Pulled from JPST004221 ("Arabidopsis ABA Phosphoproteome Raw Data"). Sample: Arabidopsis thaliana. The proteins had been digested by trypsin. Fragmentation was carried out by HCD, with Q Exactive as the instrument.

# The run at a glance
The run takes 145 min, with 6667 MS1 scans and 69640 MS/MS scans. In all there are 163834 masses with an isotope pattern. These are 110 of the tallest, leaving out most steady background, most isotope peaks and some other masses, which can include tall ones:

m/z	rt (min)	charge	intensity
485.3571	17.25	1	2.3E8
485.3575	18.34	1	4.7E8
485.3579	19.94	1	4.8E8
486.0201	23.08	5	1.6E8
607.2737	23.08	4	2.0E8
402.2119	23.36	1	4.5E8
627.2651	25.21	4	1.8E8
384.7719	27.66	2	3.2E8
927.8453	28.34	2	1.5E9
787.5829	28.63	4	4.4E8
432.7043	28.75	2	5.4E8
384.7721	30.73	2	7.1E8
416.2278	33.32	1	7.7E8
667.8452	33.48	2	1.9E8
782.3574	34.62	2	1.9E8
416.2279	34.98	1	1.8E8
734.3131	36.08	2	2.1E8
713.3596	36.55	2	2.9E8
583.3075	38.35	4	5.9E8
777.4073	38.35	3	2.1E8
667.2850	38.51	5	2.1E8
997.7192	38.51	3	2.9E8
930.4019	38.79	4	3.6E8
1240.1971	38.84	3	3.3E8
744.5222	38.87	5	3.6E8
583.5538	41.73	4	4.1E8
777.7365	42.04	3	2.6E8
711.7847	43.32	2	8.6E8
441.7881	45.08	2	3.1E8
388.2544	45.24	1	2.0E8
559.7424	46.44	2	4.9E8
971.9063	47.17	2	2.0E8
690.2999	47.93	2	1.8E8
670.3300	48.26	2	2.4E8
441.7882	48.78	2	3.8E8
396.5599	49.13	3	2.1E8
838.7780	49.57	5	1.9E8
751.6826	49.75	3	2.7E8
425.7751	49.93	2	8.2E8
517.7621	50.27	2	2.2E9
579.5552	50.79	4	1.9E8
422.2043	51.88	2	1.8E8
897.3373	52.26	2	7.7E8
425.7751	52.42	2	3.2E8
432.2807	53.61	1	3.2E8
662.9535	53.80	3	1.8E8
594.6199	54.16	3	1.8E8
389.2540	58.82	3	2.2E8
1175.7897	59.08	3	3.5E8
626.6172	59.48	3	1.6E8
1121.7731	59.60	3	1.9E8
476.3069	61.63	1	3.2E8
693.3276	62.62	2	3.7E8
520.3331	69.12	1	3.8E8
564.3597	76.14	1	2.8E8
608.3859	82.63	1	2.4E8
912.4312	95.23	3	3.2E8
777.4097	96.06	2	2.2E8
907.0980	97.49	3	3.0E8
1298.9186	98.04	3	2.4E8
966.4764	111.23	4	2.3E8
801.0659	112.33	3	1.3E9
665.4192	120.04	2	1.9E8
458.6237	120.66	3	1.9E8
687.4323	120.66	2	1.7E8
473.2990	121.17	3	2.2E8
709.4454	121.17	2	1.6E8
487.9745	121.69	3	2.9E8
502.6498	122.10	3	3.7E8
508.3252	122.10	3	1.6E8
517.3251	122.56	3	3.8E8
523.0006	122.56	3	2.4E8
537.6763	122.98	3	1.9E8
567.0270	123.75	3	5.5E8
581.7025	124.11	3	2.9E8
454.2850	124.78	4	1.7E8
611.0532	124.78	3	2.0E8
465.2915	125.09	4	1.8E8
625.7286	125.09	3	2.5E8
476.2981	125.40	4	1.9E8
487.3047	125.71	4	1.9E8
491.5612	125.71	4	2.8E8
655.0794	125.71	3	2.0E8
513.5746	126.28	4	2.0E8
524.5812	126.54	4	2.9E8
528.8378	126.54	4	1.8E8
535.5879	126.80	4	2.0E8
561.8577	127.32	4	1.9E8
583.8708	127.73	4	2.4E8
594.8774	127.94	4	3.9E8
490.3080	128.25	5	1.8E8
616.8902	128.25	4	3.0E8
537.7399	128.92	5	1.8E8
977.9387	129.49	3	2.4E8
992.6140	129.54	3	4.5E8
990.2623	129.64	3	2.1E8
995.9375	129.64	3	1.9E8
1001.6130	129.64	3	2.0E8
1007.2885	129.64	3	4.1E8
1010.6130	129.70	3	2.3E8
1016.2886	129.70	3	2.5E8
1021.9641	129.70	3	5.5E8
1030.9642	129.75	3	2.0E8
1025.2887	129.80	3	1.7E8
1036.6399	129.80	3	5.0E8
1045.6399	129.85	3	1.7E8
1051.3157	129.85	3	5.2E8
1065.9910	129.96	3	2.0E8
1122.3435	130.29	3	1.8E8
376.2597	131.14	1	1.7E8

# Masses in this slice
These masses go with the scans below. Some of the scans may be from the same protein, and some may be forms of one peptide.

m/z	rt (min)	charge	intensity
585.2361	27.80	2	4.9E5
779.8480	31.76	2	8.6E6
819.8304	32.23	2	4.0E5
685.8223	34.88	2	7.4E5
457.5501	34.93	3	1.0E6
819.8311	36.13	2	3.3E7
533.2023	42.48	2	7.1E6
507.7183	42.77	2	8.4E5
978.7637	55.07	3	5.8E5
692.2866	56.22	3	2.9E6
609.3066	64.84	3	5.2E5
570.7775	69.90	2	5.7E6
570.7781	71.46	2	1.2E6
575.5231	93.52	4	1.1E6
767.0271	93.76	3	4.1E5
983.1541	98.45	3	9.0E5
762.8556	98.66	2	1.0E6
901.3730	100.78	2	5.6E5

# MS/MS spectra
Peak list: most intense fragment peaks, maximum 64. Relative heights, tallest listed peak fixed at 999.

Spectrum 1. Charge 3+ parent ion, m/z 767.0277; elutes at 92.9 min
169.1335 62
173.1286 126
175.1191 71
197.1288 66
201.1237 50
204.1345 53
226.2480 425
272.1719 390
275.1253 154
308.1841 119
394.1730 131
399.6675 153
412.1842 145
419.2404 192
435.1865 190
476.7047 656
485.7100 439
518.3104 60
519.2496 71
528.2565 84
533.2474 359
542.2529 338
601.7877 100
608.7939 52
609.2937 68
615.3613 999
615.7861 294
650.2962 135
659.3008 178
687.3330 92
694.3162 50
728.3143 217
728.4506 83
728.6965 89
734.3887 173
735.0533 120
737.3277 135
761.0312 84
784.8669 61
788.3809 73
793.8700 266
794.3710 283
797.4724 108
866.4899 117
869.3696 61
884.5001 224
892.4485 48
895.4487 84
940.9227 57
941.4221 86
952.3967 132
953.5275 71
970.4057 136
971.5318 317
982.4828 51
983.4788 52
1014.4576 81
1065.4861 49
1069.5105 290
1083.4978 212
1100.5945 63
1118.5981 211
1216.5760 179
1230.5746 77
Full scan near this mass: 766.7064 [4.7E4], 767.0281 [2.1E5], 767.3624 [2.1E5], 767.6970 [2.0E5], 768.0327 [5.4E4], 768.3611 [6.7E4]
First choice: HHHPSSDATLFSSS(ph)LPVFPR, probability 95%
What each peak is: 615.3613: y5; 476.7047: b9-H2O++; 485.7100: b9++; 272.1719: y2; 533.2474: b10-H2O++; 542.2529: b10++; 971.5318: y9-H3PO4; 615.7861: b11++; 1069.5105: y9; 794.3710: b15-H3PO4++ isotope; 793.8700: b15-H3PO4++; 884.5001: y8-H3PO4; 1083.4978: b10; 1118.5981: y10-H3PO4; 419.2404: y3; 435.1865: b8++; 1216.5760: y10; 659.3008: b12++; 275.1253: b2; 399.6675: b7++; 412.1842: b3; 970.4057: b9; 737.3277: b14-H3PO4++; 650.2962: b12-H2O++; 952.3967: b9-H2O; 394.1730: b3-H2O; 308.1841: y5++; 797.4724: y7-H3PO4; 941.4221: b17++ isotope; 895.4487: y7; 761.0312: parent-H2O+++; 728.4506: y6; 1014.4576: b18++; 1230.5746: b11; 175.1191: y1; 609.2937: y10++ isotope; 197.1288: int PV; 169.1335: int PV-CO; 869.3696: b8; 518.3104: y4; 940.9227: b17++; 608.7939: y10++; 983.4788: y8 isotope; 982.4828: y8; 1065.4861: b10-H2O

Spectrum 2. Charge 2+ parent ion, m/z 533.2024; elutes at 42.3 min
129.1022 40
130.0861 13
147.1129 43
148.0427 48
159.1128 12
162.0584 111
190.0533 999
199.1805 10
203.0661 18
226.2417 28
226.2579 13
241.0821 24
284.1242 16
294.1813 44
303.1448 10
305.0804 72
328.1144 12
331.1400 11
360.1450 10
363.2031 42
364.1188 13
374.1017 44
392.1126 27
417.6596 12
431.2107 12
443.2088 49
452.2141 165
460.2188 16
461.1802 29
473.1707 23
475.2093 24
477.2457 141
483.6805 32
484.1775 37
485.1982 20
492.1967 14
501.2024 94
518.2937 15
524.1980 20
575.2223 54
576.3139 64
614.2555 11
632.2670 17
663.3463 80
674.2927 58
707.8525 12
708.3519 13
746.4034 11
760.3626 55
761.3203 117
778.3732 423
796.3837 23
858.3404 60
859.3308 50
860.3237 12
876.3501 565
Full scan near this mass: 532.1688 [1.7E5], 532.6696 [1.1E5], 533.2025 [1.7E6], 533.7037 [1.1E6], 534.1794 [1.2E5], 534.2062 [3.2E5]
First choice: (ac)-M(ox)DSVNS(ph)FK, probability 99%
What each peak is: 190.0533: b1; 876.3501: y7; 778.3732: y7-H3PO4; 477.2457: y4-H3PO4; 761.3203: y6; 162.0584: a1; 501.2024: parent-CH4SO++; 663.3463: y6-H3PO4; 305.0804: b2; 576.3139: y5-H3PO4; 858.3404: y7-H2O; 674.2927: y5; 575.2223: y4; 859.3308: y7-NH3; 374.1017: b3-H2O; 294.1813: y2; 147.1129: y1; 363.2031: y3-H3PO4; 129.1022: y1-H2O; 461.1802: y3; 392.1126: b3; 241.0821: b2-CH4SO; 473.1707: b4-H2O; 524.1980: parent-H2O++; 203.0661: int DS; 130.0861: y1-NH3; 364.1188: a3; 328.1144: b3-CH4SO

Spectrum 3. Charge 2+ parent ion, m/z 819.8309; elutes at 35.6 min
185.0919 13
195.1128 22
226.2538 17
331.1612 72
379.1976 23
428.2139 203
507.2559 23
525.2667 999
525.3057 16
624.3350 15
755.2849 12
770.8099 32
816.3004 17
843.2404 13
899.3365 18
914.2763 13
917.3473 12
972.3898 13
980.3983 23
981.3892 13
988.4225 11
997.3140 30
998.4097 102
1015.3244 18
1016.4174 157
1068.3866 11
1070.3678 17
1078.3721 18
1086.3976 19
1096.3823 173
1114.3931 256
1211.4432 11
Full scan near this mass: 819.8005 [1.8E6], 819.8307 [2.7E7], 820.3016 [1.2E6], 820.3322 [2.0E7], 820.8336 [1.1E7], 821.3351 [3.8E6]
First choice: DKSDS(ph)DDATVPPPSGA, probability 50% / DKS(ph)DSDDATVPPPSGA, probability 40%
What each peak is for the first candidate: 525.2667: y6; 1114.3931: b10; 428.2139: y5; 1096.3823: b10-H2O; 1016.4174: b10-H3PO4; 331.1612: b3; 997.3140: b9-H2O; 507.2559: y6-H2O; 379.1976: int PPPS; 195.1128: int PP; 1086.3976: a10; 1015.3244: b9; 816.3004: b8-H3PO4; 624.3350: y7; 843.2404: b7; 914.2763: b8; 185.0919: int PS; 917.3473: b9-H3PO4; 1211.4432: b11

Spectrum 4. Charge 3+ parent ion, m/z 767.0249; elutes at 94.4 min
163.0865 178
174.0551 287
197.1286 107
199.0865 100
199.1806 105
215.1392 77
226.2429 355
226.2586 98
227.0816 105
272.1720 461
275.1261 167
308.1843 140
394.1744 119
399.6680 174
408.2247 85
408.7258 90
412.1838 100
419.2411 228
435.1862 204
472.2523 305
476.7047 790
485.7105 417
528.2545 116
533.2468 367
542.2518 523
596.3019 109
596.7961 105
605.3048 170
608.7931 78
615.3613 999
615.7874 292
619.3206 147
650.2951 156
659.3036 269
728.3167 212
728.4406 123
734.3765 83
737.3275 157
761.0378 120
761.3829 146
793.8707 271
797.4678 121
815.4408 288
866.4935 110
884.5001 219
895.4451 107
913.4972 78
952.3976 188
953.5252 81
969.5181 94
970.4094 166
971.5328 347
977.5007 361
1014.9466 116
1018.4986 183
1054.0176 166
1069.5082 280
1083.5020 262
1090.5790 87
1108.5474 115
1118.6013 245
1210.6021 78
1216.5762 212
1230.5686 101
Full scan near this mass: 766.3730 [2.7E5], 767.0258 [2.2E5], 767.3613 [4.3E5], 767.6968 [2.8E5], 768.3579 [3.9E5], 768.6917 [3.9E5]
The same precursor as scan 1, but 2 min later. Recurring here: scan 1's y3, y5, y5++, y6, y7, y9, y10 and y10++.
First choice: HHHPSSDATLFSSS(ph)LPVFPR, probability 98%
What each peak is: 615.3613: y5; 476.7047: b9-H2O++; 542.2518: b10++; 272.1720: y2; 485.7105: b9++; 533.2468: b10-H2O++; 971.5328: y9-H3PO4; 615.7874: b11++; 1069.5082: y9; 793.8707: b15-H3PO4++; 659.3036: b12++; 1083.5020: b10; 1118.6013: y10-H3PO4; 419.2411: y3; 884.5001: y8-H3PO4; 1216.5762: y10; 435.1862: b8++; 952.3976: b9-H2O; 399.6680: b7++; 275.1261: b2; 970.4094: b9; 737.3275: b14-H3PO4++; 650.2951: b12-H2O++; 308.1843: y5++; 728.4406: y6; 797.4678: y7-H3PO4; 394.1744: b3-H2O; 895.4451: y7; 197.1286: int PV; 1230.5686: b11; 412.1838: b3; 608.7931: y10++; 215.1392: int TL

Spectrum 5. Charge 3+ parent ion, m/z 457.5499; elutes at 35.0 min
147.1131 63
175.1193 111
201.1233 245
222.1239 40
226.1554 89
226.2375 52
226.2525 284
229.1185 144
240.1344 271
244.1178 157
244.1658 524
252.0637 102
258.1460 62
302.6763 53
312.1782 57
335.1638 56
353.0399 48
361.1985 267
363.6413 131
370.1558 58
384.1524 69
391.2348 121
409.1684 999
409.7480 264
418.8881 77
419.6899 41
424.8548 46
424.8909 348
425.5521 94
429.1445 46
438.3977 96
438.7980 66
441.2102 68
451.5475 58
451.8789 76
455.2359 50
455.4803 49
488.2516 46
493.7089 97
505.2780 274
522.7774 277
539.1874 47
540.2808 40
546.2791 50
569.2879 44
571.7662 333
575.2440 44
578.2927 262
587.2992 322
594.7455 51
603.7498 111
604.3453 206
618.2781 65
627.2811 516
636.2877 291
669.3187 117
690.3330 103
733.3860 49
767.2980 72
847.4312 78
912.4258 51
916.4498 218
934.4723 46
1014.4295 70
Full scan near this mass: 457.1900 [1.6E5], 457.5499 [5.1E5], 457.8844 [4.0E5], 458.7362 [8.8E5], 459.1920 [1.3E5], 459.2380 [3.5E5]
First choice: VEKS(ph)GGEVNFPK, probability 99%
What each peak is: 244.1658: y2; 627.2811: y11-H2O++; 424.8909: parent-H3PO4+++; 571.7662: y10++; 587.2992: y11-H3PO4++; 636.2877: y11++; 522.7774: y10-H3PO4++; 505.2780: y4; 240.1344: int EK-H2O; 201.1233: a2; 916.4498: y9-H3PO4; 604.3453: y5; 229.1185: b2; 391.2348: y3; 669.3187: b7-H3PO4; 226.1554: y2-H2O; 847.4312: y8; 451.8789: parent-NH3+++; 767.2980: b7; 1014.4295: y9; 384.1524: b7++; 147.1131: y1; 258.1460: int EK; 451.5475: parent-H2O+++; 335.1638: b7-H3PO4++; 302.6763: y5++; 733.3860: y6; 488.2516: y4-NH3; 540.2808: b6-H3PO4

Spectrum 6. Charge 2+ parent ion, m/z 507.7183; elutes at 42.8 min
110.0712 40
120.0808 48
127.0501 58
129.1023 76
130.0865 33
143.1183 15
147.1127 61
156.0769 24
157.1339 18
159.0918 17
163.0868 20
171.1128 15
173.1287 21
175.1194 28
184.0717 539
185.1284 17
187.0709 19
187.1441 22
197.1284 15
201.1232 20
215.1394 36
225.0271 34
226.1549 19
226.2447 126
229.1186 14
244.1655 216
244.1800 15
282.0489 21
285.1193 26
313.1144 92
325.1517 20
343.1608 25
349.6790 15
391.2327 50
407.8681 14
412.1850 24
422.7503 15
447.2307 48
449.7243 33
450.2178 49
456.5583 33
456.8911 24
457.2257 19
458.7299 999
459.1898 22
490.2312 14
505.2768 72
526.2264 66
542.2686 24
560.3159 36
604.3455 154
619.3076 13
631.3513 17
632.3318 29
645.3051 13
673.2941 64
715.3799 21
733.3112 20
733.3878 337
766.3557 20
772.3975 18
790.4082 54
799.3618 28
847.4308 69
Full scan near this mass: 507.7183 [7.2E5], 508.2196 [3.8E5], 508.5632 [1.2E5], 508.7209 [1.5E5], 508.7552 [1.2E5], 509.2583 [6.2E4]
Against scan 5, this peptide measures about 356.21 Da lighter. The peaks in common include scan 5's y1, y2, y3, y4, y5, y6 and y8.
First choice: S(ph)GGEVNFPK, probability 99%
What each peak is: 458.7299: parent-H3PO4++; 184.0717: b3-H3PO4; 733.3878: y6; 244.1655: y2; 604.3455: y5; 313.1144: b4-H3PO4; 129.1023: y1-H2O; 505.2768: y4; 847.4308: y8; 526.2264: b6-H3PO4; 673.2941: b7-H3PO4; 147.1127: y1; 127.0501: b2-H3PO4; 790.4082: y7; 391.2327: y3; 120.0808: imm. F; 225.0271: b2; 130.0865: y1-NH3; 343.1608: int EVN; 412.1850: b5-H3PO4; 282.0489: b3; 715.3799: y6-H2O; 325.1517: int EVN-H2O; 201.1232: int EV-CO; 187.0709: int GE; 226.1549: y2-H2O; 772.3975: y7-H2O; 229.1186: int EV; 490.2312: int EVNF

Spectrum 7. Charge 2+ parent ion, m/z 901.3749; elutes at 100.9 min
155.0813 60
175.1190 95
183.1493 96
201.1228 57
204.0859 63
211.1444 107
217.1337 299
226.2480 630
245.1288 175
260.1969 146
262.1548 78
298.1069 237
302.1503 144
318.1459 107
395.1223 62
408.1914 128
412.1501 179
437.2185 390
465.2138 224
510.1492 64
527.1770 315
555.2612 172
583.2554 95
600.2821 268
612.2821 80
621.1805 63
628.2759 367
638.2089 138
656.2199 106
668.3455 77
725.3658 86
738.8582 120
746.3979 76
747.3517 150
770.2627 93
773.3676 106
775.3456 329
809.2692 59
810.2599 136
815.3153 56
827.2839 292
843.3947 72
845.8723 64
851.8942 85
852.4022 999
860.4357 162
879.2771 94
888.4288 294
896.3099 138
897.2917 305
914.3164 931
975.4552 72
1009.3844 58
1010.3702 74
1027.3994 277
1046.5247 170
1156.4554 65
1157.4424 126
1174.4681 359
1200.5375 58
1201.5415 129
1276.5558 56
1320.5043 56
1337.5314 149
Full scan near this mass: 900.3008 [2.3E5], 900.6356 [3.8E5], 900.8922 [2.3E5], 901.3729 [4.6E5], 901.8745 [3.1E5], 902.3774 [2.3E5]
First choice: YGPFYFISGNEDNC(triox)K, probability 90%
What each peak is: 914.3164: y8; 437.2185: a4; 628.2759: b5; 1174.4681: y10; 775.3456: b6; 527.1770: y4; 897.2917: y8-NH3; 217.1337: int PF-CO; 888.4288: b7; 827.2839: y7; 1027.3994: y9; 600.2821: a5; 298.1069: y2; 465.2138: b4; 412.1501: y3; 245.1288: int PF; 555.2612: int PFYF; 860.4357: a7; 747.3517: a6; 1337.5314: y11; 302.1503: int GPF; 896.3099: y8-H2O; 638.2089: y5-H2O; 810.2599: y7-NH3; 408.1914: int PFY; 1157.4424: y10-NH3; 318.1459: b3; 656.2199: y5; 770.2627: y6; 668.3455: int PFYFI; 1010.3702: y9-NH3; 975.4552: b8; 1156.4554: y10-H2O; 510.1492: y4-NH3; 395.1223: y3-NH3; 155.0813: int GP; 809.2692: y7-H2O; 1009.3844: y9-H2O; 201.1228: int IS; 1320.5043: y11-NH3

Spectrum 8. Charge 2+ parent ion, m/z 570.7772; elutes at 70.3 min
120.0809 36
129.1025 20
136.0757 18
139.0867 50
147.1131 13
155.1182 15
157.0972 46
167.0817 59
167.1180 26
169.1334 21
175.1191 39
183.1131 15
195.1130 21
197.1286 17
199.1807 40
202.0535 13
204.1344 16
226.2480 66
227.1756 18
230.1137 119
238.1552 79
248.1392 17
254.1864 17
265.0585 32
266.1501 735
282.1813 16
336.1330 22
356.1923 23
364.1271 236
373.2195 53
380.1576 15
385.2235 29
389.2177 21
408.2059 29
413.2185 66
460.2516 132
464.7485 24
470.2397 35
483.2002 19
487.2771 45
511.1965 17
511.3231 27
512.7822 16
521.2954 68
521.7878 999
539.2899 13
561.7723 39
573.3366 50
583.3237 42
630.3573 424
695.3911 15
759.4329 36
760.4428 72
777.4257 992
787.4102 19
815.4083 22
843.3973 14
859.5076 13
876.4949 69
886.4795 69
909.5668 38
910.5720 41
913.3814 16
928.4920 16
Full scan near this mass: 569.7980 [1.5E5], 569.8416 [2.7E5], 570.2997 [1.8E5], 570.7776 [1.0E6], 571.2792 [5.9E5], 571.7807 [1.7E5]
First choice: S(ph)PVFGLSPTR, probability 99%
What each peak is: 521.7878: parent-H3PO4++; 777.4257: y7; 266.1501: b3-H3PO4; 630.3573: y6; 364.1271: b3; 460.2516: y4; 876.4949: y8; 413.2185: b4-H3PO4; 167.0817: b2-H3PO4; 373.2195: y3; 573.3366: y5; 487.2771: y9++; 583.3237: b6-H3PO4; 561.7723: parent-H2O++; 175.1191: y1; 120.0809: imm. F; 470.2397: b5-H3PO4; 265.0585: b2; 356.1923: y3-NH3; 336.1330: a3; 389.2177: y7++; 169.1334: int PV-CO; 483.2002: a4; 511.1965: b4; 197.1286: int PV

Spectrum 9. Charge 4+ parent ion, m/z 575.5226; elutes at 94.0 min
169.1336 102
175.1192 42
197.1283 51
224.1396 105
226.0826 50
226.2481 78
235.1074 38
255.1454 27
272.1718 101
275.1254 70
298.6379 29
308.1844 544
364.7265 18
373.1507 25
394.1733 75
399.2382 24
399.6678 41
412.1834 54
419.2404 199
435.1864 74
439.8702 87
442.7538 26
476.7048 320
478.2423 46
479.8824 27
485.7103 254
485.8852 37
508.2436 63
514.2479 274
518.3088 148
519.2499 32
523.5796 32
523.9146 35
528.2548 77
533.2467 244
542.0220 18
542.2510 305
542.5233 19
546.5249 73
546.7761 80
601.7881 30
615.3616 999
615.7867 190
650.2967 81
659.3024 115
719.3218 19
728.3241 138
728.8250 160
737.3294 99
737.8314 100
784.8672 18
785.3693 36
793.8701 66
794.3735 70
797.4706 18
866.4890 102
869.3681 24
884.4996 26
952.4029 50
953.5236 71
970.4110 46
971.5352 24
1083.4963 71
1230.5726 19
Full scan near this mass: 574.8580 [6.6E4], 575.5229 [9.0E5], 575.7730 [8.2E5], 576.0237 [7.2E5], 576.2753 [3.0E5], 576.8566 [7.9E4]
The same neutral mass as scan 1, in a different charge state. The peaks in common include scan 1's b11++, b12++, y1, y2, y3, y4, y5 and y5++.
First choice: HHHPSSDATLFSSS(ph)LPVFPR, probability 85% / HHHPSSDATLFSS(ph)SLPVFPR, probability 10%
What each peak is for the first candidate: 615.3616: y5; 308.1844: y5++; 476.7048: b9-H2O++; 542.2510: b10++; 485.7103: b9++; 533.2467: b10-H2O++; 419.2404: y3; 615.7867: b11++; 518.3088: y4; 659.3024: b12++; 169.1336: int PV-CO; 272.1718: y2; 737.8314: b14-H3PO4++ isotope; 737.3294: b14-H3PO4++; 439.8702: b12+++; 650.2967: b12-H2O++; 394.1733: b3-H2O; 435.1864: b8++; 1083.4963: b10; 794.3735: b15-H3PO4++ isotope; 275.1254: b2; 793.8701: b15-H3PO4++; 412.1834: b3; 197.1283: int PV; 952.4029: b9-H2O; 970.4110: b9; 175.1192: y1; 399.6678: b7++; 235.1074: int FS; 298.6379: b5++; 255.1454: y2-NH3; 442.7538: y8-H3PO4++; 884.4996: y8-H3PO4; 399.2382: y7-H3PO4++; 971.5352: y9-H3PO4; 869.3681: b8; 1230.5726: b11; 797.4706: y7-H3PO4; 364.7265: y6++

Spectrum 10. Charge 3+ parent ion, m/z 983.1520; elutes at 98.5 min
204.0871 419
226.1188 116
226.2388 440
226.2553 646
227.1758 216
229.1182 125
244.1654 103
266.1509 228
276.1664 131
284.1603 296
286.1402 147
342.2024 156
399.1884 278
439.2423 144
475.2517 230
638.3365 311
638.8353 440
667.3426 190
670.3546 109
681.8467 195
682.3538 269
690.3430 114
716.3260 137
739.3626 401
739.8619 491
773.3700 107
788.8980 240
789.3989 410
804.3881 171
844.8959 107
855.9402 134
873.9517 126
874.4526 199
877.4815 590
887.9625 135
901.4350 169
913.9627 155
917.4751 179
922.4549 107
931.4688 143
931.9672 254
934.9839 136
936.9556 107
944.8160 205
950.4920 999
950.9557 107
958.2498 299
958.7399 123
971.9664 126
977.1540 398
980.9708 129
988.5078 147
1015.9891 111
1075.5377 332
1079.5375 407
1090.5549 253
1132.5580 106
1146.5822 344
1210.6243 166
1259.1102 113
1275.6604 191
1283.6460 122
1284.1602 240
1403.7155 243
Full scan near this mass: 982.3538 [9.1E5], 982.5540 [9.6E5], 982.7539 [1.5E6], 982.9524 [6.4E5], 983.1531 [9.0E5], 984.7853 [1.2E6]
First choice: SPVFGLS(ph)PTRN(deam)GHLSGLASALNSQGPSSK, probability 90%
What each peak is: 950.4920: parent-H3PO4+++; 977.1540: parent-H2O+++; 1146.5822: y12; 1075.5377: y11; 284.1603: b3; 1090.5549: y22++; 1403.7155: y15; 475.2517: y5; 266.1509: b3-H2O; 667.3426: b13-H3PO4++; 917.4751: y9; 804.3881: y8; 901.4350: b17++; 988.5078: y10; 716.3260: b13++; 887.9625: b18-H3PO4++; 855.9402: y18++; 971.9664: b19-NH3++; 1283.6460: y26-H3PO4++; 690.3430: y7; 1259.1102: y25++; 1015.9891: b20++; 670.3546: b7-H3PO4; 844.8959: b16++; 936.9556: b18++

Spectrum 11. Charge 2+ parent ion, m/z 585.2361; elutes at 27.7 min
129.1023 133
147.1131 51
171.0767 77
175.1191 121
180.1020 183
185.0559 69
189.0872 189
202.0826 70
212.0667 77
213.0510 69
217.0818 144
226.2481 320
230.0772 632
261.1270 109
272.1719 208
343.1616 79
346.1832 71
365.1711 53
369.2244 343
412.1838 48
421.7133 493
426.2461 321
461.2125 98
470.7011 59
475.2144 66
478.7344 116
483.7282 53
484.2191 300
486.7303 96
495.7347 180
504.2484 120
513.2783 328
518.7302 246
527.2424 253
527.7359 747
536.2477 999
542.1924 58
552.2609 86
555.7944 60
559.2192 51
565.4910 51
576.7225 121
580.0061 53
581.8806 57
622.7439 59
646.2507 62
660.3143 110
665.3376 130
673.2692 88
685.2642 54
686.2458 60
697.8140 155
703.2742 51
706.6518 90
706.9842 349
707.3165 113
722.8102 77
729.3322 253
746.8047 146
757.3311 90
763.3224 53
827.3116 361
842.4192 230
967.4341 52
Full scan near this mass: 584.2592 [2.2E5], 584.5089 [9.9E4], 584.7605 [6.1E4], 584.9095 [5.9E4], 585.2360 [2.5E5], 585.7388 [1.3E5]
First choice: DNLS(ph)M(ox)SGPPR, probability 99%
What each peak is: 536.2477: parent-H3PO4++; 230.0772: b2; 421.7133: y8-H3PO4++; 827.3116: y7; 369.2244: y3; 513.2783: y5; 426.2461: y4; 729.3322: y7-H3PO4; 842.4192: y8-H3PO4; 272.1719: y2; 175.1191: y1; 576.7225: parent-NH3++; 478.7344: y9-H3PO4++; 660.3143: y6; 343.1616: b3; 212.0667: b2-H2O; 202.0826: a2; 213.0510: b2-NH3; 646.2507: b6-H3PO4; 470.7011: y8++; 365.1711: y7-H3PO4++; 559.2192: b5-H3PO4; 703.2742: b7-H3PO4; 412.1838: b4-H3PO4

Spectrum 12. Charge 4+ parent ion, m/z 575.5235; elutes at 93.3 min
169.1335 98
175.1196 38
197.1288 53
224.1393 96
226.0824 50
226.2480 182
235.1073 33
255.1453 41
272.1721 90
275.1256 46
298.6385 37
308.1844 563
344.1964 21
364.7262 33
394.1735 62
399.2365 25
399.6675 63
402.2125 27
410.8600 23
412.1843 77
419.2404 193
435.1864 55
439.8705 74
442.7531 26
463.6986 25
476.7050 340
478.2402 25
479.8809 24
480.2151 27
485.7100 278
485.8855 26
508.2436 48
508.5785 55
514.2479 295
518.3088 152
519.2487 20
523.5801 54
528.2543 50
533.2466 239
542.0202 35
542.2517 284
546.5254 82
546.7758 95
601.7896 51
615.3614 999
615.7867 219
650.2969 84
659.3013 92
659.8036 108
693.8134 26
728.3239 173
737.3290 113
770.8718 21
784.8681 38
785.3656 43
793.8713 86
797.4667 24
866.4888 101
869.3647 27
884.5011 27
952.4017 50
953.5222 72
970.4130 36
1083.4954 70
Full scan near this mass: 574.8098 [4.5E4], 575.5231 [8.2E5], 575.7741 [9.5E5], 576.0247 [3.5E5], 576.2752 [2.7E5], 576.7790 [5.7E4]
Same precursor as scan 9. Shared peaks include that scan's b12+++, y1, y2, y3, y4, y5, y5++ and y6++.
First choice: HHHPSSDATLFSSS(ph)LPVFPR, probability 70% / HHHPSSDATLFSS(ph)SLPVFPR, probability 25%
What each peak is for the first candidate: 615.3614: y5; 308.1844: y5++; 476.7050: b9-H2O++; 542.2517: b10++; 485.7100: b9++; 533.2466: b10-H2O++; 615.7867: b11++; 419.2404: y3; 518.3088: y4; 737.3290: b14-H3PO4++; 659.8036: b12++ isotope; 169.1335: int PV-CO; 659.3013: b12++; 272.1721: y2; 793.8713: b15-H3PO4++; 650.2969: b12-H2O++; 412.1843: b3; 439.8705: b12+++; 1083.4954: b10; 399.6675: b7++; 394.1735: b3-H2O; 435.1864: b8++; 197.1288: int PV; 952.4017: b9-H2O; 275.1256: b2; 255.1453: y2-NH3; 175.1196: y1; 298.6385: b5++; 970.4130: b9; 364.7262: y6++; 235.1073: int FS; 869.3647: b8; 402.2125: y3-NH3; 884.5011: y8-H3PO4; 442.7531: y8-H3PO4++; 693.8134: b13-H2O++; 399.2365: y7-H3PO4++; 797.4667: y7-H3PO4; 410.8600: b11+++; 344.1964: int PVF

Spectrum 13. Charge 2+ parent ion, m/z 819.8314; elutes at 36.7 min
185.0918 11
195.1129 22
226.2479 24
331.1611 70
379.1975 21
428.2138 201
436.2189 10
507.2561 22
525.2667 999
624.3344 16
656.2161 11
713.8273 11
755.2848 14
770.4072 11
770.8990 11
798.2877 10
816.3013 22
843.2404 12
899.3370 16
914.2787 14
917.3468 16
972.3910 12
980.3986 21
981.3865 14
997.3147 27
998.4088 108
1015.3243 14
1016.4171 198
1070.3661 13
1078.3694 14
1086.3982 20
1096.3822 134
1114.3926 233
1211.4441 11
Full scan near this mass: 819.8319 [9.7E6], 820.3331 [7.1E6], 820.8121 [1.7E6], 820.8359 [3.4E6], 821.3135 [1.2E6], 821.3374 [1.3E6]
First choice: DKSDS(ph)DDATVPPPSGA, probability 50% / DKS(ph)DSDDATVPPPSGA, probability 40%
What each peak is for the first candidate: 525.2667: y6; 1114.3926: b10; 428.2138: y5; 1016.4171: b10-H3PO4; 1096.3822: b10-H2O; 331.1611: b3; 997.3147: b9-H2O; 816.3013: b8-H3PO4; 507.2561: y6-H2O; 195.1129: int PP; 379.1975: int PPPS; 1086.3982: a10; 917.3468: b9-H3PO4; 624.3344: y7; 914.2787: b8; 1015.3243: b9; 843.2404: b7; 1211.4441: b11; 185.0918: int PS; 436.2189: int PPPSG

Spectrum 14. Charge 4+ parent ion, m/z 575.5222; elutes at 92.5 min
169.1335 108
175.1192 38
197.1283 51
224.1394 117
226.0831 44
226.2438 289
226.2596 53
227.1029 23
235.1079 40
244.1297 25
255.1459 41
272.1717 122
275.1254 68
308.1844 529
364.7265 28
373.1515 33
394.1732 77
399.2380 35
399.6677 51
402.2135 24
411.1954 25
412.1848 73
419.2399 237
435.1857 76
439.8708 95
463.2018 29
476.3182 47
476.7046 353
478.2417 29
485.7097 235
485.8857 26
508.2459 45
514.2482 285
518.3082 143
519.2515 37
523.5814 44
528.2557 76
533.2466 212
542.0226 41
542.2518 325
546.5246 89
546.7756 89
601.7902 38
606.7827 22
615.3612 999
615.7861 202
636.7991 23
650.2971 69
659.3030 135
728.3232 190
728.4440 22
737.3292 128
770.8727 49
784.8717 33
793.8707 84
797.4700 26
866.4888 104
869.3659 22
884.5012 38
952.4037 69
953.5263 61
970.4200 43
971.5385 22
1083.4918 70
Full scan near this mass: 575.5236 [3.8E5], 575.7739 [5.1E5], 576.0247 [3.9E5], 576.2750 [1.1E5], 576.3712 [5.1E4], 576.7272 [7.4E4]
Same neutral mass as scan 1, in a different charge state and at about the same time. Shared peaks include that scan's b12++, y1, y2, y3, y4, y5, y5++ and y6.
First choice: HHHPSSDATLFSSS(ph)LPVFPR, probability 80% / HHHPSSDATLFSS(ph)SLPVFPR, probability 10% / HHHPSSDATLFS(ph)SSLPVFPR, probability 5%
What each peak is for the first candidate: 615.3612: y5; 308.1844: y5++; 476.7046: b9-H2O++; 542.2518: b10++; 419.2399: y3; 485.7097: b9++; 533.2466: b10-H2O++; 615.7861: b11++; 518.3082: y4; 659.3030: b12++; 737.3292: b14-H3PO4++; 272.1717: y2; 169.1335: int PV-CO; 439.8708: b12+++; 793.8707: b15-H3PO4++; 394.1732: b3-H2O; 435.1857: b8++; 412.1848: b3; 1083.4918: b10; 650.2971: b12-H2O++; 952.4037: b9-H2O; 275.1254: b2; 197.1283: int PV; 399.6677: b7++; 970.4200: b9; 255.1459: y2-NH3; 235.1079: int FS; 175.1192: y1; 884.5012: y8-H3PO4; 399.2380: y7-H3PO4++; 364.7265: y6++; 797.4700: y7-H3PO4; 402.2135: y3-NH3; 971.5385: y9-H3PO4; 869.3659: b8; 728.4440: y6; 606.7827: b11-H2O++

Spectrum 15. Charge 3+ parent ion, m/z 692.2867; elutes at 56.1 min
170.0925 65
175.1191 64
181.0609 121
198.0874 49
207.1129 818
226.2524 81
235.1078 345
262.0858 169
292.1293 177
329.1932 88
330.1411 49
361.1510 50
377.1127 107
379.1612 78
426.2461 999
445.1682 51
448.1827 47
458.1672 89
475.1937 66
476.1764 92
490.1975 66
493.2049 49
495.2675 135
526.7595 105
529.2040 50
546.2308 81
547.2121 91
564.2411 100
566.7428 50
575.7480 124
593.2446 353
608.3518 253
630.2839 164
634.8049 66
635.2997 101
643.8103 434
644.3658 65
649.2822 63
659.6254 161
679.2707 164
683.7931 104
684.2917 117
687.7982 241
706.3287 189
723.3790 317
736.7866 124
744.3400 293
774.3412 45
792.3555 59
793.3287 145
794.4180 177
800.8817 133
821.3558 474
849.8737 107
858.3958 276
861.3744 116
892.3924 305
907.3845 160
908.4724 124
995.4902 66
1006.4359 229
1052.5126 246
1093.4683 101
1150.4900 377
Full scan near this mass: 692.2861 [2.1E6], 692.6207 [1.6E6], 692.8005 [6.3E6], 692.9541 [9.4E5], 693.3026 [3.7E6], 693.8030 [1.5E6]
First choice: NM(ox)DLLDS(ph)QLSDDDGRER, probability 60% / NM(ox)DLLDSQLS(ph)DDDGRER, probability 30%
What each peak is for the first candidate: 744.3400: y13-H3PO4++; 858.3958: y15-H3PO4++; 687.7982: y12-H3PO4++; 262.0858: b2; 679.2707: y11++; 630.2839: y11-H3PO4++; 659.6254: parent-H3PO4+++; 907.3845: y15++; 793.3287: y13++; 800.8817: y14-H3PO4++; 736.7866: y12++; 849.8737: y14++; 377.1127: b3; 490.1975: b4; 175.1191: y1; 198.0874: b2-CH4SO

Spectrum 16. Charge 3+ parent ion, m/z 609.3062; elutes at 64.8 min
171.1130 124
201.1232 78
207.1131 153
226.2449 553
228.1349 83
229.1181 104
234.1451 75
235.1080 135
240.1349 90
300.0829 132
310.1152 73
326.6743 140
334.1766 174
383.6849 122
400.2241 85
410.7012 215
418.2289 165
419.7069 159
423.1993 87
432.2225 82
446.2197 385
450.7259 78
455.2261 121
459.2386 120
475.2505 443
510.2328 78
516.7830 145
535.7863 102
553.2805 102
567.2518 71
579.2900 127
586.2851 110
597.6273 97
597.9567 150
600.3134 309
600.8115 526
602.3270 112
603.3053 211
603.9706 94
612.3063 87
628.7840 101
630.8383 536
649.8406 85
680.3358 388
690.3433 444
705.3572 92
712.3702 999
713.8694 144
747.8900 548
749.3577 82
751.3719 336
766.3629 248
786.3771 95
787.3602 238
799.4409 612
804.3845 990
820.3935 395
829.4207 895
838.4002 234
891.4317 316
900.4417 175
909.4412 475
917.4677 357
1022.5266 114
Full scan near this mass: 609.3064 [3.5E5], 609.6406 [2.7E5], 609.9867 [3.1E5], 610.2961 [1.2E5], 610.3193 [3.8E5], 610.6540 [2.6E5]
Against scan 10, this peptide measures about 1121.54 Da lighter. Recurring here: that scan's y5, y7, y8 and y9. Moved by the same mass, divided by the ion's charge: scan 10's b20++ to 455.2261 (b10++ here).
First choice: N(deam)GHLSGLASALNSQGPSSK, probability 98%
What each peak is: 804.3845: y8; 909.4412: b10; 690.3433: y7; 475.2505: y5; 820.3935: b9-H2O; 680.3358: b7; 446.2197: b10-H2O++; 917.4677: y9; 751.3719: b8; 891.4317: b10-H2O; 787.3602: y8-NH3; 838.4002: b9; 410.7012: b9-H2O++; 603.3053: y6; 900.4417: y9-NH3; 418.2289: y4; 419.7069: b9++; 171.1130: int GL; 455.2261: b10++; 459.2386: y9++; 1022.5266: b11; 586.2851: y6-NH3; 786.3771: y8-H2O; 423.1993: b4; 612.3063: b13++; 649.8406: y14-H2O++; 400.2241: y4-H2O; 228.1349: int LN; 510.2328: b5; 201.1232: int LS; 450.7259: y9-NH3++; 234.1451: y2; 310.1152: b3; 567.2518: b6

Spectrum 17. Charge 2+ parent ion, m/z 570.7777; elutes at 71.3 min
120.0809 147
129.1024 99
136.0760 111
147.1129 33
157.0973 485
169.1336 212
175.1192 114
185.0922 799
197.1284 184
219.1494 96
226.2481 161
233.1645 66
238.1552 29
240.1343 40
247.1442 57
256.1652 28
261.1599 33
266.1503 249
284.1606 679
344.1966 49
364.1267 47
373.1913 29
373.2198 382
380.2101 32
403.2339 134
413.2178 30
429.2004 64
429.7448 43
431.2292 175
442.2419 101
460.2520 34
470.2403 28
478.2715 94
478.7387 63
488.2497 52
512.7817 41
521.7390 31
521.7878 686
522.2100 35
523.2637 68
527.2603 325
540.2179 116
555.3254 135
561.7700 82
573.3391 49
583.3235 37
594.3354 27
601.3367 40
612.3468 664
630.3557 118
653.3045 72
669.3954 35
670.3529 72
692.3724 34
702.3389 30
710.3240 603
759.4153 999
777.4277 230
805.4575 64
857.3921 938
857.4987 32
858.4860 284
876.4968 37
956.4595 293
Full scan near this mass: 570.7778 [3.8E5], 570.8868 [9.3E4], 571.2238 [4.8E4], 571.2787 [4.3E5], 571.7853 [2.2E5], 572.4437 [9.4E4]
First choice: SPVFGLS(ph)PTR, probability 99%
What each peak is: 759.4153: y7-H3PO4; 857.3921: y7; 185.0922: b2; 521.7878: parent-H3PO4++; 284.1606: b3; 612.3468: y6-H3PO4; 710.3240: y6; 157.0973: a2; 373.2198: y3; 527.2603: y9++; 956.4595: y8; 858.4860: y8-H3PO4; 266.1503: b3-H2O; 169.1336: int PV-CO; 197.1284: int PV; 431.2292: b4; 120.0809: imm. F; 555.3254: y5-H3PO4; 403.2339: a4; 540.2179: y4; 175.1192: y1; 442.2419: y4-H3PO4; 219.1494: int VF-CO; 478.2715: y9-H3PO4++; 561.7700: parent-H2O++; 653.3045: y5; 670.3529: b7-H3PO4; 429.2004: y7++; 478.7387: y8++; 247.1442: int VF; 488.2497: b5; 573.3391: a6; 344.1966: int PVF; 429.7448: y8-H3PO4++; 601.3367: b6; 583.3235: b6-H2O; 522.2100: y4-H2O; 380.2101: y7-H3PO4++; 413.2178: b4-H2O; 470.2403: b5-H2O; 256.1652: a3

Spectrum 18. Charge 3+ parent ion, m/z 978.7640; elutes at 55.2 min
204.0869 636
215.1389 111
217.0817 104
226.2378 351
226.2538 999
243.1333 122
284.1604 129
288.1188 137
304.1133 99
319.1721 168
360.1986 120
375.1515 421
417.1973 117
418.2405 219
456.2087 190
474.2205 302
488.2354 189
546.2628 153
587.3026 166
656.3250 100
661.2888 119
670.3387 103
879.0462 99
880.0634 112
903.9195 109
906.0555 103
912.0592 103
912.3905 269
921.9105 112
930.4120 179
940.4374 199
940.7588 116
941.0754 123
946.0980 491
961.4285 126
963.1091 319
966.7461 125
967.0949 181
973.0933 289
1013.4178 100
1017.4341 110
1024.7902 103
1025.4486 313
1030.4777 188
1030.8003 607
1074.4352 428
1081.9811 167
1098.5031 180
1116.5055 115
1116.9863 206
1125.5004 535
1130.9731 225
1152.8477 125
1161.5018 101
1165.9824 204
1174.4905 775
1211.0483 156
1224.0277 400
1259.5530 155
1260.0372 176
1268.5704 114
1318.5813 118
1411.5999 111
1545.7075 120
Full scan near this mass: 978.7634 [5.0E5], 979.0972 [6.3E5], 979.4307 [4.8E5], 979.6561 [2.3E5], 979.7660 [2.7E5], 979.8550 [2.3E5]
First choice: ISTDAVSISNQNHVEEVNS(ph)C(cam)HDVGSR, probability 85% / other, probability 15%
What each peak is: 1174.4905: y20++; 1125.5004: y20-H3PO4++; 946.0980: parent-H3PO4+++; 1074.4352: y18++; 375.1515: int STDA; 1224.0277: y21++; 1025.4486: y18-H3PO4++; 973.0933: parent-NH3+++; 912.3905: y24+++ isotope; 1130.9731: y19++; 418.2405: y4; 1165.9824: y20-NH3++; 488.2354: b5; 319.1721: y3; 1081.9811: y19-H3PO4++; 587.3026: b6; 1259.5530: y22++; 288.1188: int TDA; 284.1604: b3-H2O; 1318.5813: y24-H3PO4++; 417.1973: b4; 903.9195: b17-NH3++; 912.0592: y24+++; 656.3250: b7-H2O; 1013.4178: y9-H3PO4; 304.1133: int STD

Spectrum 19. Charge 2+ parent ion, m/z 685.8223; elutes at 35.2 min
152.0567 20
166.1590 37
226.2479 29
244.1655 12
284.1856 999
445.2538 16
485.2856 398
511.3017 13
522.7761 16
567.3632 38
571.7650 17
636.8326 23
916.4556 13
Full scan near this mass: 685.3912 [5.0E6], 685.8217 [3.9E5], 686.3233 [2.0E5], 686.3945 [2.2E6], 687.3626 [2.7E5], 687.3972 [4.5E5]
First choice: VEKS(ph)GGEVNFPK, probability 90%
What each peak is: 636.8326: parent-H3PO4++; 571.7650: y10++; 522.7761: y10-H3PO4++; 916.4556: y9-H3PO4; 244.1655: y2

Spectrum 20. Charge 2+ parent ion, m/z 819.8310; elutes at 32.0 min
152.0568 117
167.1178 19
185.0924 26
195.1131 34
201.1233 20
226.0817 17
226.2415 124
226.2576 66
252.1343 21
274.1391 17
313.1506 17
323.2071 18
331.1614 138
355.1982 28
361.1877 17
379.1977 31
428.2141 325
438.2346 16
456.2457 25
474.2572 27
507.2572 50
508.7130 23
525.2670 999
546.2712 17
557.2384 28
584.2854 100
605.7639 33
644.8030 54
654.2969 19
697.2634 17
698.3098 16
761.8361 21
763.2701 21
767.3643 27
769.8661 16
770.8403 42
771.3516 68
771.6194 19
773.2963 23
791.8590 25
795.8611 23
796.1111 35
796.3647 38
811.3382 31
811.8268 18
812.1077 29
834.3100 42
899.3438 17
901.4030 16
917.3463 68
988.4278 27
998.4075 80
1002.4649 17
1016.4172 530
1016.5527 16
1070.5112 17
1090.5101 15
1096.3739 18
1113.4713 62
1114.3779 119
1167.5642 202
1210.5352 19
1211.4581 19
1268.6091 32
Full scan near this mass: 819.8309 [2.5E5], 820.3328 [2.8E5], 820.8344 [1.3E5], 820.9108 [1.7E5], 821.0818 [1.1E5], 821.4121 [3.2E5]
First choice: DKSDSDDAT(ph)VPPPSGA, probability 99%
What each peak is: 525.2670: y6; 1016.4172: b10-H3PO4; 428.2141: y5; 331.1614: b3; 917.3463: b9-H3PO4; 1113.4713: b11-H3PO4; 507.2572: y6-H2O; 770.8403: parent-H3PO4++; 834.3100: b8; 195.1131: int PP; 605.7639: b12-H3PO4++; 379.1977: int PPPS; 557.2384: b11-H3PO4++; 185.0924: int PS; 508.7130: b10-H3PO4++; 763.2701: b7; 167.1178: int PP-CO; 1211.4581: b11; 654.2969: b13-H3PO4++; 1210.5352: b12-H3PO4; 1096.3739: b10-H2O; 313.1506: b3-H2O

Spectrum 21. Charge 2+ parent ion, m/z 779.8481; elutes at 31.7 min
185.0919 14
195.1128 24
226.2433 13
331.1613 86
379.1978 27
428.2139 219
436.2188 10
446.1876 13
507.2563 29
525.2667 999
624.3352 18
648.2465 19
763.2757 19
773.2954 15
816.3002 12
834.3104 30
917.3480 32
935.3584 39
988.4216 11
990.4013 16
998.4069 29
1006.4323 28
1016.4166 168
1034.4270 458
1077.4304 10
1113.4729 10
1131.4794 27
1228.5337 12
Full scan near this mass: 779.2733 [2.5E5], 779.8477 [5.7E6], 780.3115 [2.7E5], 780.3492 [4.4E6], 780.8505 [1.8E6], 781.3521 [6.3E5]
Against scan 20, the neutral mass is about 79.97 Da lighter. The peaks in common include scan 20's b3, b7, b8, y5 and y6. Moved by the same mass: scan 20's b11 to 1131.4794.
First choice: DKSDSDDATVPPPSGA, probability 99%
What each peak is: 525.2667: y6; 1034.4270: b10; 428.2139: y5; 1016.4166: b10-H2O; 331.1613: b3; 935.3584: b9; 917.3480: b9-H2O; 834.3104: b8; 507.2563: y6-H2O; 1006.4323: a10; 1131.4794: b11; 379.1978: int PPPS; 195.1128: int PP; 648.2465: b6; 763.2757: b7; 624.3352: y7; 185.0919: int PS; 446.1876: b4; 1228.5337: b12; 816.3002: b8-H2O; 1113.4729: b11-H2O; 436.2188: int PPPSG

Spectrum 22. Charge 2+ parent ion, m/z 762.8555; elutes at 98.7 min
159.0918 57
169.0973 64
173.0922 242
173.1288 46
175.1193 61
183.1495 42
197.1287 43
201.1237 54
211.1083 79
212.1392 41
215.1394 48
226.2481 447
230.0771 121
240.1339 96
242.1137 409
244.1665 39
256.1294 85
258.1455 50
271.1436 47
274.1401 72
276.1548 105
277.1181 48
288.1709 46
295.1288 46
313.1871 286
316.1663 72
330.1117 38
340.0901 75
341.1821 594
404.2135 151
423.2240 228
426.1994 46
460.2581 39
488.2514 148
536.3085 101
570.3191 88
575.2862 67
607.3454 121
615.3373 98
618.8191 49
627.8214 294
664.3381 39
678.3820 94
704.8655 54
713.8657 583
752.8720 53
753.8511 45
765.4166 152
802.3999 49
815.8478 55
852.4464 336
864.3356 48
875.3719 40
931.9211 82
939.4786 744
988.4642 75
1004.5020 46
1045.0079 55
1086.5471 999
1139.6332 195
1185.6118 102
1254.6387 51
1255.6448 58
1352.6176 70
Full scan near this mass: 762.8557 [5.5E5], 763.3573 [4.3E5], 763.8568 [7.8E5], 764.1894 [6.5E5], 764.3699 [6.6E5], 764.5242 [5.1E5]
First choice: TAS(ph)VFSSSAALFEK, probability 99%
What each peak is: 1086.5471: y10; 939.4786: y9; 341.1821: b4-H3PO4; 713.8657: parent-H3PO4++; 242.1137: b3-H3PO4; 852.4464: y8; 627.8214: y12-H3PO4++; 173.0922: b2; 423.2240: y3; 765.4166: y7; 488.2514: b5-H3PO4; 607.3454: y5; 276.1548: y2; 1185.6118: y11; 536.3085: y4; 678.3820: y6; 340.0901: b3; 1352.6176: y12; 575.2862: b6-H3PO4; 1255.6448: y12-H3PO4 isotope; 1254.6387: y12-H3PO4; 258.1455: y2-H2O; 277.1181: int FE; 1004.5020: b11-H3PO4; 753.8511: parent-H2O++

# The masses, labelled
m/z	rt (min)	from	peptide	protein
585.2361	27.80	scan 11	DNLS(ph)M(ox)SGPPR	ML5
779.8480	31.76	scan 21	DKSDSDDATVPPPSGA	OEP6
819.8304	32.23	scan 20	DKSDSDDAT(ph)VPPPSGA	OEP6
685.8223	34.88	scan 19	VEKS(ph)GGEVNFPK	OEP6
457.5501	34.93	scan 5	VEKS(ph)GGEVNFPK	OEP6
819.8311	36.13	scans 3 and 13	DKSDS(ph)DDATVPPPSGA (site uncertain)	OEP6
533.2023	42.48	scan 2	(ac)-M(ox)DSVNS(ph)FK	PME1
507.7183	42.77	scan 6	S(ph)GGEVNFPK	OEP6
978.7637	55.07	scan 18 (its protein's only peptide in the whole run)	ISTDAVSISNQNHVEEVNS(ph)C(cam)HDVGSR	TAF2 (rests on one peptide)
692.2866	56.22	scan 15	NM(ox)DLLDS(ph)QLSDDDGRER (site uncertain)	ML5
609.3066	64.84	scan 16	N(deam)GHLSGLASALNSQGPSSK	ML5
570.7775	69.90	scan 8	S(ph)PVFGLSPTR	ML5
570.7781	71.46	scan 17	SPVFGLS(ph)PTR	ML5
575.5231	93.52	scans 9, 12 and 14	HHHPSSDATLFSSS(ph)LPVFPR (site uncertain)	ML5
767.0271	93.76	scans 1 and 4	HHHPSSDATLFSSS(ph)LPVFPR	ML5
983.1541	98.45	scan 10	SPVFGLS(ph)PTRN(deam)GHLSGLASALNSQGPSSK	ML5
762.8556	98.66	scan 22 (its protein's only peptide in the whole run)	TAS(ph)VFSSSAALFEK	ARM repeat superfamily protein (F4ILW4) (rests on one peptide)
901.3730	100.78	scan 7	YGPFYFISGNEDNC(triox)K	ENODL2

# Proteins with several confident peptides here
- Scans 1, 4, 8, 9, 10, 11, 12, 14, 15, 16 and 17: 6 peptides of Protein MEI2-like 5 (ML5, Q8VWF5). These scans cover residues 21-40, 124-133, 384-412 and 783-799 of its 800 residues.
- Scans 3, 5, 6, 13, 19, 20 and 21: 3 peptides of At3g63160 (OEP6, Q9M1X3). These scans cover residues 2-13 and 54-69 of its 69 residues.